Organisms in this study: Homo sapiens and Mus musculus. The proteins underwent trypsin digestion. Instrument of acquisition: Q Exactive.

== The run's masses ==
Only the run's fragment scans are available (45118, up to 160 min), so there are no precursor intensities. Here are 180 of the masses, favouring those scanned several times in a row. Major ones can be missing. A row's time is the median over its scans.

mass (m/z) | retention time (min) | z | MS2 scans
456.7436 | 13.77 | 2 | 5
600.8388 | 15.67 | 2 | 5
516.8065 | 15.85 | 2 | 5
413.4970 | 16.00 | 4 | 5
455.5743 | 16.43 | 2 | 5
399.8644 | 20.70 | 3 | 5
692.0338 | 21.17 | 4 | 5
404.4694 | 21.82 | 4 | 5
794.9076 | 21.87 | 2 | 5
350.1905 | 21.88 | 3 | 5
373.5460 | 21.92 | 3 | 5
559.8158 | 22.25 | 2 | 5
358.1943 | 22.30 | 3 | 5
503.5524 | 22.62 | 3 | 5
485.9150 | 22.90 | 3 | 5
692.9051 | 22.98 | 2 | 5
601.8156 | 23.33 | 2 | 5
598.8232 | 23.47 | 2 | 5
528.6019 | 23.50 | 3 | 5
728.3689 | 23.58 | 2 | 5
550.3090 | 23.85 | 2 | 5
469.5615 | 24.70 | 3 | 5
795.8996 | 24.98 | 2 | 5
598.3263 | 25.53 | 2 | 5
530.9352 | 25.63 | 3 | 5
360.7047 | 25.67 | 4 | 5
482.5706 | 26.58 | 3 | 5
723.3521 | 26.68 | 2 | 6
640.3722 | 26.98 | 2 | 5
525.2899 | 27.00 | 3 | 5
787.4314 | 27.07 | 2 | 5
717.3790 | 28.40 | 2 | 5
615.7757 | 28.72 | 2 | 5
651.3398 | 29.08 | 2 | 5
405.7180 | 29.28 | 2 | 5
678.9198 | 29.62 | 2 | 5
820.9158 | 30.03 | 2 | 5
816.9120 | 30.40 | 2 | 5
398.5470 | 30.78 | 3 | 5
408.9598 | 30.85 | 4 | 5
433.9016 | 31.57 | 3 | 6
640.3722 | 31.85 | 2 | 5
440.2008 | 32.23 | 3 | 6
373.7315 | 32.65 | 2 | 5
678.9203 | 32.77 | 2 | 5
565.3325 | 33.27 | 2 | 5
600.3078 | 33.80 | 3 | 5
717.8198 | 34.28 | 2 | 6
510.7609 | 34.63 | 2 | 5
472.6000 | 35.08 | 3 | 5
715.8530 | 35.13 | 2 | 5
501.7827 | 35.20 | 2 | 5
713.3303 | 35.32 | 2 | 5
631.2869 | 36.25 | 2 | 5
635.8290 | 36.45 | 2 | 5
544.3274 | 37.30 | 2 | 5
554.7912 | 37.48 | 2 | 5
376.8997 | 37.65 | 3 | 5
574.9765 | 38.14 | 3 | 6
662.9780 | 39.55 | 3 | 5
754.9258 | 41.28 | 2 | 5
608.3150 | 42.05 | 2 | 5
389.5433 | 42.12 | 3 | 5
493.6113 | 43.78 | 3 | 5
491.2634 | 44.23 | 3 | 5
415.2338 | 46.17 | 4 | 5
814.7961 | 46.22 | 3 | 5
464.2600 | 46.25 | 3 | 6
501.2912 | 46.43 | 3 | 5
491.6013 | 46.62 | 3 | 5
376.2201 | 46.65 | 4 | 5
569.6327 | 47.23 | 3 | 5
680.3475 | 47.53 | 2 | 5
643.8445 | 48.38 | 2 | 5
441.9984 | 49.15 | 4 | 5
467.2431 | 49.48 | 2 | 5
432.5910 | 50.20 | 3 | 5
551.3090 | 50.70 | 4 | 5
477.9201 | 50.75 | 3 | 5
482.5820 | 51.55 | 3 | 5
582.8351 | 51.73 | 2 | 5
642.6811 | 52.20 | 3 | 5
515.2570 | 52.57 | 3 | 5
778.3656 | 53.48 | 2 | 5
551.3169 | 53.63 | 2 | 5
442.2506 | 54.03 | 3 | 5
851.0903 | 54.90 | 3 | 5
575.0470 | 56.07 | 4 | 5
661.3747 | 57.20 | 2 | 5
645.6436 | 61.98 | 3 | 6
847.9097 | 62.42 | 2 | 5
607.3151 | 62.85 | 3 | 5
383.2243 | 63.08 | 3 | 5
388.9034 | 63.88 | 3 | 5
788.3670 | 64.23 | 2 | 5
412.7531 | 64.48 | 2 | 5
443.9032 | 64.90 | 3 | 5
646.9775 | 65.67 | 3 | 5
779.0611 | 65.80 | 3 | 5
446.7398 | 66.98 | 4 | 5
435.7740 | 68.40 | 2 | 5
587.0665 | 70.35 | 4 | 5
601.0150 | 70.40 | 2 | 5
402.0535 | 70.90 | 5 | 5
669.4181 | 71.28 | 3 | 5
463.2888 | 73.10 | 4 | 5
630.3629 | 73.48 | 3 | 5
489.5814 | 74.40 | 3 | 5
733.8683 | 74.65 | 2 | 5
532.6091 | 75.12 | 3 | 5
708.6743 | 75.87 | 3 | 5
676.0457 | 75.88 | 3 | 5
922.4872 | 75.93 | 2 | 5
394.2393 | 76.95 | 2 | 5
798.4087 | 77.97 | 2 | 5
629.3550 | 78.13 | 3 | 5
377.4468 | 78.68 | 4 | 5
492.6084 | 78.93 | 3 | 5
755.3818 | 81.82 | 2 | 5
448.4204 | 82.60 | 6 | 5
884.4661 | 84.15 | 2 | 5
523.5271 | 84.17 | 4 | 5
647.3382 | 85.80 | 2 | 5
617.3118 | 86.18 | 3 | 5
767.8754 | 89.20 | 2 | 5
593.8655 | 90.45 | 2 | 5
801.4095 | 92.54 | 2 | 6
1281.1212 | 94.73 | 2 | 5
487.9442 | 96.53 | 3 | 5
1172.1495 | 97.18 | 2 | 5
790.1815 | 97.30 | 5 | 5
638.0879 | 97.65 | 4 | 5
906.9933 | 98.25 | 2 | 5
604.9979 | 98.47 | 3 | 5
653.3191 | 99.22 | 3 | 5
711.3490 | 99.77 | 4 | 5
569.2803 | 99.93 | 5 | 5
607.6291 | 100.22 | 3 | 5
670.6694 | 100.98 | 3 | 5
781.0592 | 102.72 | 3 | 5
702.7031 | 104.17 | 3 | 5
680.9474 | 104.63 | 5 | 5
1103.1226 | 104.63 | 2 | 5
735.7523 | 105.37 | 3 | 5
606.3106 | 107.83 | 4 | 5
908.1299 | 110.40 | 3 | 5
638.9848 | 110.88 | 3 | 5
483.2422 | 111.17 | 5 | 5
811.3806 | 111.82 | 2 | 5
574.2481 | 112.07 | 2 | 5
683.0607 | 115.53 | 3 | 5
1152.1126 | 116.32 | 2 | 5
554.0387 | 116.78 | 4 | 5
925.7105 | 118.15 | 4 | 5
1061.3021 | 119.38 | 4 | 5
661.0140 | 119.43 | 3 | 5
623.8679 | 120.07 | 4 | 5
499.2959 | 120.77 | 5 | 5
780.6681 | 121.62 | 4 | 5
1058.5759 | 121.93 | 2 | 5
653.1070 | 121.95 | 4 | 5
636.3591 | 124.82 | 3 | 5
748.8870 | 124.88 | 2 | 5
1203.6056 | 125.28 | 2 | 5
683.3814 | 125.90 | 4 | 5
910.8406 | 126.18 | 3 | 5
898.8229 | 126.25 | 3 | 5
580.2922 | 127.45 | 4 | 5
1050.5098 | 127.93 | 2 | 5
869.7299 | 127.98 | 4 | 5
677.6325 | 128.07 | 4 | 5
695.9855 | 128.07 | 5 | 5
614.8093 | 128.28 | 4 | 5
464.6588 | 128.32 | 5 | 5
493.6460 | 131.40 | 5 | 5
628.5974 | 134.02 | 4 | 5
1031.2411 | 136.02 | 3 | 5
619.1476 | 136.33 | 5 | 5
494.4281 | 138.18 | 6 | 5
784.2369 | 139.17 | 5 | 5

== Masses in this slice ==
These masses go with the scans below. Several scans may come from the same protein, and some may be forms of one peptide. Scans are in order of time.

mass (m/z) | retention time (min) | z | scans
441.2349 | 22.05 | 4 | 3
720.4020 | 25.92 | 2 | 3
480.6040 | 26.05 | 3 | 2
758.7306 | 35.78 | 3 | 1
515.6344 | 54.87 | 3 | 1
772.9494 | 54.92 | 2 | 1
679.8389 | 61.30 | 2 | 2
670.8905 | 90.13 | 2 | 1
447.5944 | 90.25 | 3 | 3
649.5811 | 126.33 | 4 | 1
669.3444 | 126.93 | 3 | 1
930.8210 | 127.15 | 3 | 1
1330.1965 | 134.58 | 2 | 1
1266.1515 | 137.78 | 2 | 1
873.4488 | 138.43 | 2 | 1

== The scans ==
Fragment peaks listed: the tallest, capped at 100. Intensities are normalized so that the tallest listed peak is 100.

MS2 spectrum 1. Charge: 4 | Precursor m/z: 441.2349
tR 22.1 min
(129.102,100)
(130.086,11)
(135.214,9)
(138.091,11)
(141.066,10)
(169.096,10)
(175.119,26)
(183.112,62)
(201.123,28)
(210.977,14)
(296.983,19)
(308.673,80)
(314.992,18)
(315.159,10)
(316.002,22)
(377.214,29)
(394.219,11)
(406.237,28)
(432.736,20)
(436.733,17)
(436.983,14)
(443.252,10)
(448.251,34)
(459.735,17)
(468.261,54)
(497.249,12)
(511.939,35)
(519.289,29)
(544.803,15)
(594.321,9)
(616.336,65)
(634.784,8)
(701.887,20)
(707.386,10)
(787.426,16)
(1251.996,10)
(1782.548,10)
Putative peptide: EVMGEKKESKPAATTR (0.99)
Protein: Mitochondrial inner membrane m-AAA protease component AFG3L2 (AFG3L2, Q9Y4W6)
Identified fragments:
int(PA) 169.096
y1 175.119
a2 201.123
y6^2+ 308.673
y3 377.214
y11^3+ 406.237
prec-H2O^4+ 436.733
prec-H2O^4+ iso1 436.983
y4 448.251
y13^3+ 468.261
y14^3+ 511.939
y5 519.289
y10^2+ 544.803
y6 616.336
y13^2+ 701.887

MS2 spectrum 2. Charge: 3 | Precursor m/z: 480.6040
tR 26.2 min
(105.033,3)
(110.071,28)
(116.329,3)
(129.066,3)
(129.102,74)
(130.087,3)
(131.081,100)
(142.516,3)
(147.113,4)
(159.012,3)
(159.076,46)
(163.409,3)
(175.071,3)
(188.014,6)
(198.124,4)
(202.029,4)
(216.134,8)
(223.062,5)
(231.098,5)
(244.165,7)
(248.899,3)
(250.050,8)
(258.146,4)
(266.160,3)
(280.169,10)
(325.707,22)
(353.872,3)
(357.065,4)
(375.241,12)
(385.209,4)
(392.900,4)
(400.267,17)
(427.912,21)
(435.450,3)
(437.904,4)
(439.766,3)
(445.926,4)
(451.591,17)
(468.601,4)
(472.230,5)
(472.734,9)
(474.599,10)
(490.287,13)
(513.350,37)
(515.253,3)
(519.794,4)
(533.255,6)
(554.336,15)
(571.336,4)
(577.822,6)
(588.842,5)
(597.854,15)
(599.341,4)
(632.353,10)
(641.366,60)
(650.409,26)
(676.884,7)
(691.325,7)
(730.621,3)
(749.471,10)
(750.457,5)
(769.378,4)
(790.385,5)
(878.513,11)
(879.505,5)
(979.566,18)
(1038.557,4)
Putative peptide: SASSKTEVHIRPK (0.99)
Protein: Cytosol aminopeptidase (LAP3, P28838)
Identified fragments:
imm(H) 110.071
y1-H2O 129.102
y1-NH3 130.087
a2 131.081
y1 147.113
b2 159.076
int(SS) 175.071
int(SK-H2O) 198.124
int(SK) 216.134
int(TE) 231.098
y2 244.165
y5^2+ 325.707
y6^2+ 375.241
y3 400.267
y11^3+ 427.912
y7^2+ 439.766
y12^3+ 451.591
prec-H2O^3+ 474.599
y8^2+ 490.287
y4 513.350
y9^2+ 554.336
y10-H2O^2+ 588.842
y10^2+ 597.854
y11^2+ 641.366
y5 650.409
y12^2+ 676.884
b7 691.325
y6 749.471
b8 790.385
y7 878.513
y8 979.566

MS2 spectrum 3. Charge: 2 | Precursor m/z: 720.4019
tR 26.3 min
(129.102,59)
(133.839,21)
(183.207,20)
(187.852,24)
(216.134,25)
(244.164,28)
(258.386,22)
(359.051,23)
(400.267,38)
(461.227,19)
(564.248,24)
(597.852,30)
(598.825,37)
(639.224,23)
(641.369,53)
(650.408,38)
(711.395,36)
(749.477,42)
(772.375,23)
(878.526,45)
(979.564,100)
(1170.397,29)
The same neutral mass as scan 2, in a different charge state and at about the same time. The peaks in common include that scan's y2, y3, y5, y6, y7, y8, y10^2+ and y11^2+.
Putative peptide: SASSKTEVHIRPK (0.99)
Protein: Cytosol aminopeptidase (LAP3, P28838)
Identified fragments:
y1-H2O 129.102
int(SK) 216.134
y2 244.164
y3 400.267
b5 461.227
y10^2+ 597.852
b11^2+ 598.825
y11^2+ 641.369
y5 650.408
prec-H2O^2+ 711.395
y6 749.477
b8-H2O 772.375
y7 878.526
y8 979.564

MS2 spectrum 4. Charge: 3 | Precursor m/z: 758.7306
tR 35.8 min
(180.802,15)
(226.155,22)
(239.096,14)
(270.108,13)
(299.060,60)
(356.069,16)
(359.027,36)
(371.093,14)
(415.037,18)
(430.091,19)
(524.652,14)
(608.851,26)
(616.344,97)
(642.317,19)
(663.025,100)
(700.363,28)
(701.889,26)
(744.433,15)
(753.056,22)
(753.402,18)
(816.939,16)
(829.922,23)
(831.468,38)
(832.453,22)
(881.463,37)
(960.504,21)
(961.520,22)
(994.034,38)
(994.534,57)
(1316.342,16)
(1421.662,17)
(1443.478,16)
Relative to scan 1, this peptide measures about 512.26 Da heavier. The peaks in common include that scan's y6 and y13^2+. Moved by the same mass: scan 1's y4 to 960.504 (y9 here).
Putative peptide: ASEPKEVMGEKKESKPAATTR (0.90)
Protein: Mitochondrial inner membrane m-AAA protease component AFG3L2 (AFG3L2, Q9Y4W6)
Identified fragments:
int(PK) 226.155
b3-H2O 270.108
y11^2+ 608.851
y6 616.344
b6 642.317
y18^3+ 663.025
y13^2+ 701.889
y7 744.433
prec-NH3^3+ 753.056
y15^2+ 816.939
b15^2+ 829.922
y8 831.468
y16^2+ 881.463
y9 960.504
y18^2+ 994.034
y18^2+ iso1 994.534

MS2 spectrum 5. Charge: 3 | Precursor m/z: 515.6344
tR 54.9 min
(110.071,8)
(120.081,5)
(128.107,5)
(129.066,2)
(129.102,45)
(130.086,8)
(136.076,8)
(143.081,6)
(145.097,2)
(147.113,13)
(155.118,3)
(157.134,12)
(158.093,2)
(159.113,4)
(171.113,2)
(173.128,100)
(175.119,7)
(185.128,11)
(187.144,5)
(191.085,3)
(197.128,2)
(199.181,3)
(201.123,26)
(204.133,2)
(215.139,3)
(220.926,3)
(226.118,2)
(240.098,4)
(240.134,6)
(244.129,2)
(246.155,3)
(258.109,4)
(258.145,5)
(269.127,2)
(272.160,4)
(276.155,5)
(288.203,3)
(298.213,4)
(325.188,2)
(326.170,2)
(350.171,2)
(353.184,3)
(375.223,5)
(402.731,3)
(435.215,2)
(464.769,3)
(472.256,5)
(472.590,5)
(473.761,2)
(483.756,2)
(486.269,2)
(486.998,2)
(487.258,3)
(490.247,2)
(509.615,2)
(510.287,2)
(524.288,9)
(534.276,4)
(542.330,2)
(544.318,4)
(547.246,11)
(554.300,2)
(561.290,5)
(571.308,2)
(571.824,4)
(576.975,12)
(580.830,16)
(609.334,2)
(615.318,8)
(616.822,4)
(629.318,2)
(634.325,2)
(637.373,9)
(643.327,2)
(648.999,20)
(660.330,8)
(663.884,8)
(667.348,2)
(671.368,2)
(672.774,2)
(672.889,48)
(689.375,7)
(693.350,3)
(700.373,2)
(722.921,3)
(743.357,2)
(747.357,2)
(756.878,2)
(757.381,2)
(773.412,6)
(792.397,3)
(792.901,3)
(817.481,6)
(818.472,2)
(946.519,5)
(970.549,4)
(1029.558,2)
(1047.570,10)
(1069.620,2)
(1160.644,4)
Putative peptide: TVALLTEKKADVEK (0.99)
Protein: Mitochondrial inner membrane m-AAA protease component AFG3L2 (AFG3L2, Q9Y4W6)
Identified fragments:
y1-H2O 129.102
y1-NH3 130.086
y1 147.113
int(AL-CO) 157.134
int(VA) 171.113
a2 173.128
int(AL) 185.128
int(LT-CO) 187.144
int(LT-H2O) 197.128
b2 201.123
int(LT) 215.139
y2-H2O 258.145
b3 272.160
y2 276.155
int(ALL) 298.213
y3 375.223
y8^2+ 473.761
y4 490.247
y9^2+ 524.288
y5 561.290
y10-H2O^2+ 571.824
y10^2+ 580.830
y11^2+ 637.373
y12-H2O^2+ 663.884
y6-H2O 671.368
y12^2+ 672.889
y6 689.375
y7 817.481
y8 946.519
y9-H2O 1029.558
y9 1047.570
y10 1160.644

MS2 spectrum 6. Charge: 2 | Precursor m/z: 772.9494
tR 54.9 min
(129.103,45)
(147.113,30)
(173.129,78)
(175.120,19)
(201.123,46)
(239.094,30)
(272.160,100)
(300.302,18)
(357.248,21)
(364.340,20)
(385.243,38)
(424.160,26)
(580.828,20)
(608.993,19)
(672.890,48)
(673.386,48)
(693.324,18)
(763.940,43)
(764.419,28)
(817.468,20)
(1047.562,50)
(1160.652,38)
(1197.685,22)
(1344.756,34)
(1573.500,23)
The same neutral mass as scan 5, at another charge and at about the same time. Recurring here: scan 5's b2, b3, y1, y7, y9, y10, y10^2+ and y12^2+.
Putative peptide: TVALLTEKKADVEK (0.90)
Protein: Mitochondrial inner membrane m-AAA protease component AFG3L2 (AFG3L2, Q9Y4W6)
Identified fragments:
y1-H2O 129.103
y1 147.113
a2 173.129
b2 201.123
b3 272.160
a4 357.248
b4 385.243
y10^2+ 580.828
y12^2+ 672.890
y12^2+ iso1 673.386
prec-H2O^2+ 763.940
y7 817.468
y9 1047.562
y10 1160.652
y12 1344.756

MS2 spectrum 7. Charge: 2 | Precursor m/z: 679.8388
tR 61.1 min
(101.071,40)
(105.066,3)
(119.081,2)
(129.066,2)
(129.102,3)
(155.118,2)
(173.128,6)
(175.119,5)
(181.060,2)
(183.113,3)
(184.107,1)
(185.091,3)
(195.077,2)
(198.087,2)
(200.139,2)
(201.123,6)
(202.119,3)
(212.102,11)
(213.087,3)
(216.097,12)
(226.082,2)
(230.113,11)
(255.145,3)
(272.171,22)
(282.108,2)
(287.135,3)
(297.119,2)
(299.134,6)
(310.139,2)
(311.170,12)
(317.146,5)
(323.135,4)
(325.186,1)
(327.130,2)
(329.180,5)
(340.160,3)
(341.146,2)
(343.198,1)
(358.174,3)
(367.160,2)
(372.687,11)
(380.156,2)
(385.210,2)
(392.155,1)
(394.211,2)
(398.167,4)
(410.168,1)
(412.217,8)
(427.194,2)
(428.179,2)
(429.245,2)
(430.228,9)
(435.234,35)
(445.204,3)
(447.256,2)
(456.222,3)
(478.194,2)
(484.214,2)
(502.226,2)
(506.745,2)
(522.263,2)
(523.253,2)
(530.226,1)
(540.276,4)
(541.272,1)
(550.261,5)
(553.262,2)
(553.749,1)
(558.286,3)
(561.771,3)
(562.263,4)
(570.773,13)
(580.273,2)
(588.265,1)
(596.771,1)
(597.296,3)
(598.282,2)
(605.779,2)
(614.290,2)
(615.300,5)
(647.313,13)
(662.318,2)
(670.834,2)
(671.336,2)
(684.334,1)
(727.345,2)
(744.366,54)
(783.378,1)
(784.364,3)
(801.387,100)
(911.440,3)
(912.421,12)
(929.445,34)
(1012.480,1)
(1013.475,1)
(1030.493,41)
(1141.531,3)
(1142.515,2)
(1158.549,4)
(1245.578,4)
Putative peptide: LSQTQGPPDYPR (0.99)
Protein: Large ribosomal subunit protein mL49 (MRPL49, Q13405)
Identified fragments:
imm(Q) 101.071
a2 173.128
y1 175.119
b2-H2O 183.113
int(PD-CO) 185.091
int(SQ-H2O) 198.087
b2 201.123
int(QT-CO) 202.119
int(QT-H2O) 212.102
int(PD) 213.087
int(SQ) 216.097
int(QT) 230.113
y2-NH3 255.145
y2 272.171
int(TQG) 287.135
int(SQT-H2O) 299.134
int(PPD) 310.139
b3-H2O 311.170
int(SQT) 317.146
b3 329.180
int(QTQ-H2O) 340.160
int(QTQ) 358.174
int(GPPD) 367.160
y6^2+ 372.687
b4-H2O 412.217
b4 430.228
y3 435.234
int(SQTQ) 445.204
y8-H2O^2+ 456.222
y9-H2O^2+ 506.745
b5-H2O 540.276
y4 550.261
b5 558.286
y10-H2O^2+ 570.773
b6-H2O 597.296
b6-NH3 598.282
y11-H2O^2+ 614.290
y5 647.313
prec-H2O^2+ 670.834
prec-H2O^2+ iso1 671.336
y6-NH3 727.345
y6 744.366
y7-H2O 783.378
y7-NH3 784.364
y7 801.387
y8-H2O 911.440
y8-NH3 912.421
y8 929.445
y9-H2O 1012.480
y9-NH3 1013.475
y9 1030.493
y10-NH3 1141.531
y10 1158.549
y11 1245.578

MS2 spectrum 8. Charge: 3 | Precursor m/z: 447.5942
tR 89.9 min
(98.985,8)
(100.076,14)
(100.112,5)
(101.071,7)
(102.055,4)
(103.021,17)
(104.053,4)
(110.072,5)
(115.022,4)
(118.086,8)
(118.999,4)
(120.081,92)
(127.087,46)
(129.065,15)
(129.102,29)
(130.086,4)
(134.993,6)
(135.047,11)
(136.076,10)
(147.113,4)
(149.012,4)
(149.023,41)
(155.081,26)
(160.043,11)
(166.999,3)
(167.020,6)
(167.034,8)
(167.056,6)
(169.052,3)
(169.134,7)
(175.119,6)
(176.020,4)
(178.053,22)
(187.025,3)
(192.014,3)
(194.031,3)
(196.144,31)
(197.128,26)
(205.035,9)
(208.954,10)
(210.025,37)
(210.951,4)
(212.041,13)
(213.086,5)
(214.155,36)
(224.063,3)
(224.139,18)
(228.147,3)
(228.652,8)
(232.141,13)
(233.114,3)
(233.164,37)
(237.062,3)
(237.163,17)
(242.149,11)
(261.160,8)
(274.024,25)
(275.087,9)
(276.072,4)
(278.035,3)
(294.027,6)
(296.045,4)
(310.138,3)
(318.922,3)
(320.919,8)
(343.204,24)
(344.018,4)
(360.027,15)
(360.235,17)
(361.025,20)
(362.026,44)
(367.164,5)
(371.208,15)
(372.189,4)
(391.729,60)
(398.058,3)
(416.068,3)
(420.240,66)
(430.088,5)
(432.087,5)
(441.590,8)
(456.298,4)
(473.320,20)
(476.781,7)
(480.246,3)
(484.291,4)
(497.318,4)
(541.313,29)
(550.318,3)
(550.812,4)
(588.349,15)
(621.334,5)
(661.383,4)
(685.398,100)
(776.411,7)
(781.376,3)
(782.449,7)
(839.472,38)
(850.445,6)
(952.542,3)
Putative peptide: QIFIGPPDIKGR (0.99)
Protein: Mitochondrial inner membrane m-AAA protease component AFG3L2 (AFG3L2, Q9Y4W6)
Identified fragments:
a1 101.071
imm(F) 120.081
int(GP-CO) 127.087
int(GP) 155.081
y1 175.119
int(PD) 213.086
a2 214.155
b2-H2O 224.139
y4-NH3^2+ 228.652
y2 232.141
int(IF-CO) 233.164
y4^2+ 237.163
b2 242.149
int(IF) 261.160
int(PPD) 310.138
y6^2+ 343.204
y3 360.235
int(GPPD) 367.164
b3-H2O 371.208
b3-NH3 372.189
y7^2+ 391.729
y8^2+ 420.240
prec-H2O^3+ 441.590
y4-NH3 456.298
y4 473.320
y9^2+ 476.781
b4-H2O 484.291
b5-H2O 541.313
y10^2+ 550.318
y5 588.349
y6 685.398
y7 782.449
y8 839.472
b8-H2O 850.445

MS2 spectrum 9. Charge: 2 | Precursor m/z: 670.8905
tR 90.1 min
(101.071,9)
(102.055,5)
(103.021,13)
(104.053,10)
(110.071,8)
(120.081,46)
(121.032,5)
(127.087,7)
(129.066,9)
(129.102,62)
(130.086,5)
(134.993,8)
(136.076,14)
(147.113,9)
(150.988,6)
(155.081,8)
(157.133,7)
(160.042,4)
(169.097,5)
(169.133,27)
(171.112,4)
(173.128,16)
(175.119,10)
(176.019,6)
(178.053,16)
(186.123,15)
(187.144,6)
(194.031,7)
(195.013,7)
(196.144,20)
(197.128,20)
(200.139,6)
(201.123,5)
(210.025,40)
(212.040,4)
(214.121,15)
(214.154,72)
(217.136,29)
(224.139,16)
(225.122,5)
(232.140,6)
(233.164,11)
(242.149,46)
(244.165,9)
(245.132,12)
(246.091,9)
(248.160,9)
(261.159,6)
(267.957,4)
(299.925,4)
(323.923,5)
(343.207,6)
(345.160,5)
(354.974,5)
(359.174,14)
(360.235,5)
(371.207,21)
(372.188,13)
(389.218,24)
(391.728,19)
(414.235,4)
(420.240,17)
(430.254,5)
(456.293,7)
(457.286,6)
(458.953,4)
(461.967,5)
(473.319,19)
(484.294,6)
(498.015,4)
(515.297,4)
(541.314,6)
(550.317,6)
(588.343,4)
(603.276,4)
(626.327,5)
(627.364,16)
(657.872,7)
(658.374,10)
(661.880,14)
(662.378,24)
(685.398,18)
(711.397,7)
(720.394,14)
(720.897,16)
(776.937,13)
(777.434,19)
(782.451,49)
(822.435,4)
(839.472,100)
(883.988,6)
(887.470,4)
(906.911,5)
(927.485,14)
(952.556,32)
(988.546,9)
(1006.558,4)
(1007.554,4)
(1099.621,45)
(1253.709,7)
The same neutral mass as scan 8, at another charge and at about the same time. Shared peaks include that scan's y5, y6, y6^2+, y7, y7^2+, y8, y8^2+ and y10^2+.
Putative peptide: QIFIGPPDIKGR (0.99)
Protein: Mitochondrial inner membrane m-AAA protease component AFG3L2 (AFG3L2, Q9Y4W6)
Identified fragments:
a1 101.071
imm(F) 120.081
int(GP-CO) 127.087
int(GP) 155.081
int(IG) 171.112
y1 175.119
int(KG) 186.123
a2 214.154
b2-H2O 224.139
b2-NH3 225.122
y2 232.140
int(IF-CO) 233.164
b2 242.149
int(IF) 261.159
y6^2+ 343.207
y3 360.235
b3-H2O 371.207
b3-NH3 372.188
b3 389.218
y7^2+ 391.728
int(DIKG) 414.235
y8^2+ 420.240
y4-NH3 456.293
y4 473.319
b4-H2O 484.294
b5-H2O 541.314
y10^2+ 550.317
y5 588.343
prec-H2O^2+ 661.880
prec-NH3^2+ 662.378
y6 685.398
y7 782.451
y8 839.472
y9 952.556
y10 1099.621

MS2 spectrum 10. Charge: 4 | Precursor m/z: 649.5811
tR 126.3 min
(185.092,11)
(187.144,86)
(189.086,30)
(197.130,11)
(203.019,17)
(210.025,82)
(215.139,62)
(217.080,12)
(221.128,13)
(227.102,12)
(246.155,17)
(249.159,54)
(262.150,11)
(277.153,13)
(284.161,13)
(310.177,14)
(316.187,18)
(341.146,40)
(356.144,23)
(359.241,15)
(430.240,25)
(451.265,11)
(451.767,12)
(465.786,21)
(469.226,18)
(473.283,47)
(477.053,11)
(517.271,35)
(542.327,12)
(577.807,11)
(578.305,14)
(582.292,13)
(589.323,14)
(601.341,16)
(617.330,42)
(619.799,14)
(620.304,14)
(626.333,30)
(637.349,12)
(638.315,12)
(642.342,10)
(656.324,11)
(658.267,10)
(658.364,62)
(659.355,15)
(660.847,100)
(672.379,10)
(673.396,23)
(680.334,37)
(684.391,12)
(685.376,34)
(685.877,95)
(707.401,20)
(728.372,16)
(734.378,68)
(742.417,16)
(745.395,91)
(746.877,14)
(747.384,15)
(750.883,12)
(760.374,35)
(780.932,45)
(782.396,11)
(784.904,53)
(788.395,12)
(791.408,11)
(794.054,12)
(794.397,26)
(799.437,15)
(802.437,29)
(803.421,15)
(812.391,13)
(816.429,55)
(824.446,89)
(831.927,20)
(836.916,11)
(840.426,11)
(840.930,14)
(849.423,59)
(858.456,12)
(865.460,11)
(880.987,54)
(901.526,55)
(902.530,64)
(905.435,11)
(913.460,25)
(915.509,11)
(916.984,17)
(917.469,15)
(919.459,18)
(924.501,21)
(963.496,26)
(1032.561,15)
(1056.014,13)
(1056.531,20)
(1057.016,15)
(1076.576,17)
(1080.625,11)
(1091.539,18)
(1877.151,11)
Putative peptide: LYGSGDQEAWQKGVLFASGQNLAR (0.90); else TLTPAGDLQETFSGMDQVRLMKR with an M+1 precursor (0.05)
Another sequence also explains some of the peaks.
Protein: Cytosol aminopeptidase (LAP3, P28838)
Identified fragments (top candidate):
y2 246.155
a2 249.159
b2 277.153
y3 359.241
y4 473.283
y5 601.341
y6 658.364
y13-NH3^2+ 672.379
y7-NH3 728.372
y7 745.395
b14^2+ 760.374
y8 816.429
y9 963.496
y10 1076.576

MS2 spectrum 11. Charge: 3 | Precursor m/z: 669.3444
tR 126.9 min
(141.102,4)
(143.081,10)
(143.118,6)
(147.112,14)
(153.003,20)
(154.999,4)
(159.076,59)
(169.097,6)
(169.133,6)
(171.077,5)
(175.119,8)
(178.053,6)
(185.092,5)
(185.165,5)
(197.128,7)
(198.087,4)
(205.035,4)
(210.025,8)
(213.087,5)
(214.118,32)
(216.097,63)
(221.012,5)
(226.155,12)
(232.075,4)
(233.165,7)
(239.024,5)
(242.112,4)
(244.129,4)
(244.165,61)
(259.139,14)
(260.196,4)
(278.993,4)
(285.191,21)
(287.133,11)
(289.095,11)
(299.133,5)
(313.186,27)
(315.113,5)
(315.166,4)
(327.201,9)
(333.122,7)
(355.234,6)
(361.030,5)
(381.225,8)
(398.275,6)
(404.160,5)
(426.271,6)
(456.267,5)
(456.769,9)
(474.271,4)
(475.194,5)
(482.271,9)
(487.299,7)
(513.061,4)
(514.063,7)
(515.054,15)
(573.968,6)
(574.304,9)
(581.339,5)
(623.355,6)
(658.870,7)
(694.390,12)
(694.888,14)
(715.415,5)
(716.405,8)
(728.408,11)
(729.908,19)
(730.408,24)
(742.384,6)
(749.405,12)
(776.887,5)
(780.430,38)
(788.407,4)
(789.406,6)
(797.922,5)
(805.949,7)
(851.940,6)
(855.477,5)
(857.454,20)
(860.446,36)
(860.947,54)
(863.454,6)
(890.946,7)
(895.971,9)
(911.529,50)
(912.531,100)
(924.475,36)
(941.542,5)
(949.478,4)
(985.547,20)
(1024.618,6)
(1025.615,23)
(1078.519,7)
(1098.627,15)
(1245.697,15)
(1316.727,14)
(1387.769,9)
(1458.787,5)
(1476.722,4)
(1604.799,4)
Putative peptide: SAGAC[Carbamidomethyl]TAAAFLKEFVTHPK (0.99)
Protein: Cytosol aminopeptidase (LAP3, P28838)
Identified fragments:
y1 147.112
b2 159.076
b3-H2O 198.087
b3 216.097
y2-H2O 226.155
int(TAA) 244.129
y2 244.165
a4 259.139
b4 287.133
int(GAC[Carbamidomethyl]) 289.095
int(AC[Carbamidomethyl]T-H2O) 315.113
int(TAAA) 315.166
int(AC[Carbamidomethyl]T) 333.122
y3 381.225
int(AC[Carbamidomethyl]TA) 404.160
y4 482.271
y5 581.339
y10^2+ 623.355
y11^2+ 658.870
y12^2+ 694.390
y12^2+ iso1 694.888
y6 728.408
y13^2+ 729.908
y13^2+ iso1 730.408
y14^2+ 780.430
y15-NH3^2+ 851.940
y7 857.454
y15^2+ 860.446
y15^2+ iso1 860.947
y16^2+ 895.971
y17^2+ 924.475
y8 985.547
y9 1098.627
y10 1245.697
y11 1316.727
y12 1387.769
Probably mixed in: AAAVLPVLDLAQR, charge 2, m/z 668.90; its peaks: b2 143.081, y1 175.119, b3 214.118, b4 313.186, b5 426.271, y4 487.299, y8 911.529, y9 1024.618

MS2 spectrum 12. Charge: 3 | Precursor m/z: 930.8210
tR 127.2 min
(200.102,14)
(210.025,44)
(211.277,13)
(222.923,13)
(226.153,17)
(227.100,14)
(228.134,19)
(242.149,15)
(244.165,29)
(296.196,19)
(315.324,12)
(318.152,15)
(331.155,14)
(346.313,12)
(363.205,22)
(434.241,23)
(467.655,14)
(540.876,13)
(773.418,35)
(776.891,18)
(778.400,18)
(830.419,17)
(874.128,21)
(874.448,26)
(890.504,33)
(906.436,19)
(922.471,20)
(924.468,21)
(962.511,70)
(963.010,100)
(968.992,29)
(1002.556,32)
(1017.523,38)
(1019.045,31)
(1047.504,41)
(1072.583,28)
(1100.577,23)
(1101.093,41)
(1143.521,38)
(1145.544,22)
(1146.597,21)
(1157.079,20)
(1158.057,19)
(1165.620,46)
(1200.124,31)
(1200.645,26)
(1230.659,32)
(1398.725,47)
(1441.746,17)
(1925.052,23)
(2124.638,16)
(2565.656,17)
Putative peptide: GLGYAQYLPKEQYLYTKEQLLDR with an M+1 precursor (0.90)
Protein: Mitochondrial inner membrane m-AAA protease component AFG3L2 (AFG3L2, Q9Y4W6)
Identified fragments:
b3 228.134
y6 773.418
y12-NH3^2+ 776.891
prec-H2O^3+ 924.468
y15^2+ 962.511
y15^2+ iso1 963.010
y8 1002.556
y16^2+ 1019.045
y17^2+ 1100.577
y9 1165.620
y19^2+ 1200.124
y11 1441.746

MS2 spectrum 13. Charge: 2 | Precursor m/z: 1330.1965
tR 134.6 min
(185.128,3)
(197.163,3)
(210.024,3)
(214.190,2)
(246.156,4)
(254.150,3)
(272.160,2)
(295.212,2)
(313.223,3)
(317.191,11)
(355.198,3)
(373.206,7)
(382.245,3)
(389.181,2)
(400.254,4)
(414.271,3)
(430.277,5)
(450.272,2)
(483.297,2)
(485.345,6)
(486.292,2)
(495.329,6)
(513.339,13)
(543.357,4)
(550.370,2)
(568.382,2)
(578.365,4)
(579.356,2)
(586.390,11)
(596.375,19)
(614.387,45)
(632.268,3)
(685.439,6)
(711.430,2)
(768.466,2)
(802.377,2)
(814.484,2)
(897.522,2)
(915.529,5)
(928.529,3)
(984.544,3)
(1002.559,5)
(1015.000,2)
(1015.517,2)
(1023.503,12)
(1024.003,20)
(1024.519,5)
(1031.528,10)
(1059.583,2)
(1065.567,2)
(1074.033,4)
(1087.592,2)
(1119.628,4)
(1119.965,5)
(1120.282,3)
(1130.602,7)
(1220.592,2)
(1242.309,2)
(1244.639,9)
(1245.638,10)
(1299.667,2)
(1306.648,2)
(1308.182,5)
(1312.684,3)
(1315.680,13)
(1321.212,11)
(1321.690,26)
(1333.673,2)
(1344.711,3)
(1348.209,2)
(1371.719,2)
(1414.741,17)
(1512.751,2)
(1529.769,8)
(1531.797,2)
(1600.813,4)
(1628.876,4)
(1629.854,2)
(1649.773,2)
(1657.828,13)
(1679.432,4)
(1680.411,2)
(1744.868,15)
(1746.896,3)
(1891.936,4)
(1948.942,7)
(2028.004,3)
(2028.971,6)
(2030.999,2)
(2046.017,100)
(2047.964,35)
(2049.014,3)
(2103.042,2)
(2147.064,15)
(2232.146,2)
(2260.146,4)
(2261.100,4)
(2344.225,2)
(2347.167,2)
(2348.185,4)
Putative peptide: KLASLTPGFSGADVANVCNEAALIAAR (0.99)
Protein: Mitochondrial inner membrane m-AAA protease component AFG3L2 (AFG3L2, Q9Y4W6)
Identified fragments:
int(LA) 185.128
a2 214.190
y2 246.156
int(LAS-H2O) 254.150
int(LAS) 272.160
b3-H2O 295.212
b3 313.223
y3 317.191
int(ASLT) 373.206
b4-H2O 382.245
int(PGFS) 389.181
b4 400.254
y4 430.277
a5 485.345
b5-H2O 495.329
b5 513.339
y5 543.357
a6 586.390
b6-H2O 596.375
b6 614.387
y7 685.439
b7 711.430
b8 768.466
y8 814.484
b9-H2O 897.522
b9 915.529
y9 928.529
b10-H2O 984.544
b10 1002.559
b21-NH3^2+ 1015.000
b21^2+ 1023.503
b21^2+ iso1 1024.003
y10 1031.528
b11 1059.583
y22^2+ 1074.033
b12 1130.602
y12 1244.639
b13 1245.638
y13 1315.680
prec-H2O^2+ 1321.212
prec-NH3^2+ 1321.690
b14 1344.711
y14 1414.741
b16-NH3 1512.751
b16 1529.769
y16 1600.813
b17 1628.876
y17 1657.828
y18 1744.868
y19 1891.936
y20 1948.942
b21-H2O 2028.004
b21-NH3 2028.971
b21 2046.017
y22 2147.064
y23 2260.146
y24 2347.167
y24 iso1 2348.185

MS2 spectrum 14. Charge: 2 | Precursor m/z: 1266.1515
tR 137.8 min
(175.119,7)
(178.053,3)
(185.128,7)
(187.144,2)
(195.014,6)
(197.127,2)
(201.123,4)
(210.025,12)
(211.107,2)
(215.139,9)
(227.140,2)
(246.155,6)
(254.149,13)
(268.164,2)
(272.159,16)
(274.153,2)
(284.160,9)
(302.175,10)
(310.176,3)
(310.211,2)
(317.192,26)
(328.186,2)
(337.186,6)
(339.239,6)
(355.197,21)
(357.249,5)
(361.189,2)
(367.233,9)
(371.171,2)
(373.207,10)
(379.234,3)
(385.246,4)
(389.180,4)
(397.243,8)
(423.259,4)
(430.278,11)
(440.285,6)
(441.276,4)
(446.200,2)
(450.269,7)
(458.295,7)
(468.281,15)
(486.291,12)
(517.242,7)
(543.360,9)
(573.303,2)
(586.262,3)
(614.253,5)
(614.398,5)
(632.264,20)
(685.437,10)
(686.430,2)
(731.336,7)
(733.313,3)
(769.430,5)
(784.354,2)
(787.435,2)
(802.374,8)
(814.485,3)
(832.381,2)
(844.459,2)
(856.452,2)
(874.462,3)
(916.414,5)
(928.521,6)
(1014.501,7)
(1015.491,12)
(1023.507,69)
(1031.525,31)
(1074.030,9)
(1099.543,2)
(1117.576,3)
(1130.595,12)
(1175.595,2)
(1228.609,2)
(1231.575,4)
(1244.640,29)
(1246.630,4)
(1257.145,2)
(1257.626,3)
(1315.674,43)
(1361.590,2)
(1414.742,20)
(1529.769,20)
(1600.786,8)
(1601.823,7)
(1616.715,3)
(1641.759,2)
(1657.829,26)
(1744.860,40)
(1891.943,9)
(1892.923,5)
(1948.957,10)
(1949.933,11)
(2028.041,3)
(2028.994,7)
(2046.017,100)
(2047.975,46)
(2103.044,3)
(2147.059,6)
Relative to scan 13, the neutral mass is about 128.09 Da lighter. The peaks in common include that scan's y13, y14, y17, y18, y19, y20, y22 and y22^2+. Shifted by that mass: that scan's b3 to 185.128 (b2 here), b4 to 272.159 (b3 here), b5 to 385.246 (b4 here), b6 to 486.291 (b5 here), b9 to 787.435 (b8 here).
Putative peptide: LASLTPGFSGADVANVCNEAALIAAR (0.99)
Protein: Mitochondrial inner membrane m-AAA protease component AFG3L2 (AFG3L2, Q9Y4W6)
Identified fragments:
y1 175.119
b2 185.128
int(LT-CO) 187.144
int(LT-H2O) 197.127
int(SL) 201.123
int(LT) 215.139
y2 246.155
b3-H2O 254.149
b3 272.159
y3 317.192
a4 357.249
b4-H2O 367.233
int(ASLT) 373.207
b4 385.246
int(PGFS) 389.180
y4 430.278
int(PGFSG) 446.200
a5 458.295
b5-H2O 468.281
b5 486.291
int(PGFSGA) 517.242
y5 543.360
y6 614.398
y7 685.437
b8-H2O 769.430
b8 787.435
y8 814.485
b9-H2O 856.452
b9 874.462
y9 928.521
y10-NH3 1014.501
y21^2+ 1023.507
y10 1031.525
y22^2+ 1074.030
b12-H2O 1099.543
y11 1130.595
y12 1244.640
prec-H2O^2+ 1257.145
prec-NH3^2+ 1257.626
y13 1315.674
y14 1414.742
y15 1529.769
y17 1657.829
y18 1744.860
y19 1891.943
y20 1948.957
y21-NH3 2028.994
y21 2046.017
y22 2147.059

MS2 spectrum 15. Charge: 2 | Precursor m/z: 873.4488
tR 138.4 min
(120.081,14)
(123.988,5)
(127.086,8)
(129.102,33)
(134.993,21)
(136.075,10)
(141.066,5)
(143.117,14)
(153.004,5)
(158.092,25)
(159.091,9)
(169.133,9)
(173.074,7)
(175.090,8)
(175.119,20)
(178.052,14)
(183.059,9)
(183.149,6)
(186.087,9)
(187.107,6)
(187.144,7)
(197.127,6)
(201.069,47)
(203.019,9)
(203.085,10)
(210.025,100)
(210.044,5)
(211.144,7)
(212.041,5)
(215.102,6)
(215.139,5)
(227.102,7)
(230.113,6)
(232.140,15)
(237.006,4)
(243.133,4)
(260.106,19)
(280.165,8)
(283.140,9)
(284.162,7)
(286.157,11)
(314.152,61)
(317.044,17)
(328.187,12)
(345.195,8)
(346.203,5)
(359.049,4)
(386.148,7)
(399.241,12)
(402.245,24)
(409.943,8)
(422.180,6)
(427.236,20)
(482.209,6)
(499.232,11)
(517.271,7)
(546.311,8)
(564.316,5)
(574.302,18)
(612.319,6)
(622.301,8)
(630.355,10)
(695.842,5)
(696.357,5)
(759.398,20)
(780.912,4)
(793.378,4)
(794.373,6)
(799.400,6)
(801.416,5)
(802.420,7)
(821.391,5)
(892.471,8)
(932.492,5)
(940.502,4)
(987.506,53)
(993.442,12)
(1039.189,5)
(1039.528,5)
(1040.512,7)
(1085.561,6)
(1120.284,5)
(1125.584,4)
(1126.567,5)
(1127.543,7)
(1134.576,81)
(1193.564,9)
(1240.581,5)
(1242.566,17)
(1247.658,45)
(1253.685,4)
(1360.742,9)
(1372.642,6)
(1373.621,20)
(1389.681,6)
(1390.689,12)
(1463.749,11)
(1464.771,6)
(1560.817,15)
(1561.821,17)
Putative peptide: NAPCILFIDEIDAVGR (0.99)
Protein: Mitochondrial inner membrane m-AAA protease component AFG3L2 (AFG3L2, Q9Y4W6)
Identified fragments:
imm(F) 120.081
a2 158.092
y1 175.119
b2 186.087
y2 232.140
b3 283.140
int(PCI) 314.152
b4 386.148
y4 402.245
int(PCIL) 427.236
b5-NH3 482.209
b5 499.232
y5 517.271
int(PCILF) 574.302
b6 612.319
y6 630.355
y14^2+ 780.912
b9 987.506
y10 1134.576
y11 1247.658
y12 1360.742
y13 1463.749
y14 1560.817
y14 iso1 1561.821

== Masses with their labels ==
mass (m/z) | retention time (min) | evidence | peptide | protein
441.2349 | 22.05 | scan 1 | EVMGEKKESKPAATTR | AFG3L2
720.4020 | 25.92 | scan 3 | SASSKTEVHIRPK | LAP3
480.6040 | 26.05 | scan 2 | SASSKTEVHIRPK | LAP3
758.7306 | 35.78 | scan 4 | ASEPKEVMGEKKESKPAATTR | AFG3L2
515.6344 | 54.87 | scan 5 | TVALLTEKKADVEK | AFG3L2
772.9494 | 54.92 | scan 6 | TVALLTEKKADVEK | AFG3L2
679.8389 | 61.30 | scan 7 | LSQTQGPPDYPR | MRPL49
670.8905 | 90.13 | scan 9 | QIFIGPPDIKGR | AFG3L2
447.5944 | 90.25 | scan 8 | QIFIGPPDIKGR | AFG3L2
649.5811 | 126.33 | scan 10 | LYGSGDQEAWQKGVLFASGQNLAR | LAP3
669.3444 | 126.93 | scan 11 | SAGAC[Carbamidomethyl]TAAAFLKEFVTHPK | LAP3
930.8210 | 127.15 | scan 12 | GLGYAQYLPKEQYLYTKEQLLDR with an M+1 precursor | AFG3L2
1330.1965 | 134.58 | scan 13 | KLASLTPGFSGADVANVCNEAALIAAR | AFG3L2
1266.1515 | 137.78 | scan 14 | LASLTPGFSGADVANVCNEAALIAAR | AFG3L2
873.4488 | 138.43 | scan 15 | NAPCILFIDEIDAVGR | AFG3L2

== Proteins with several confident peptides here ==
- Scans 1, 4, 5, 6, 8, 9, 12, 13, 14 and 15: 8 peptides of Mitochondrial inner membrane m-AAA protease component AFG3L2 (AFG3L2, Q9Y4W6). These scans cover residues 86-106, 399-414, 472-483, 508-534, 602-624 and 712-725 of its 797 residues.
- Scans 2, 3, 10 and 11: 3 peptides of Cytosol aminopeptidase (LAP3, P28838). These scans cover residues 177-200, 225-237 and 458-476 of its 519 residues.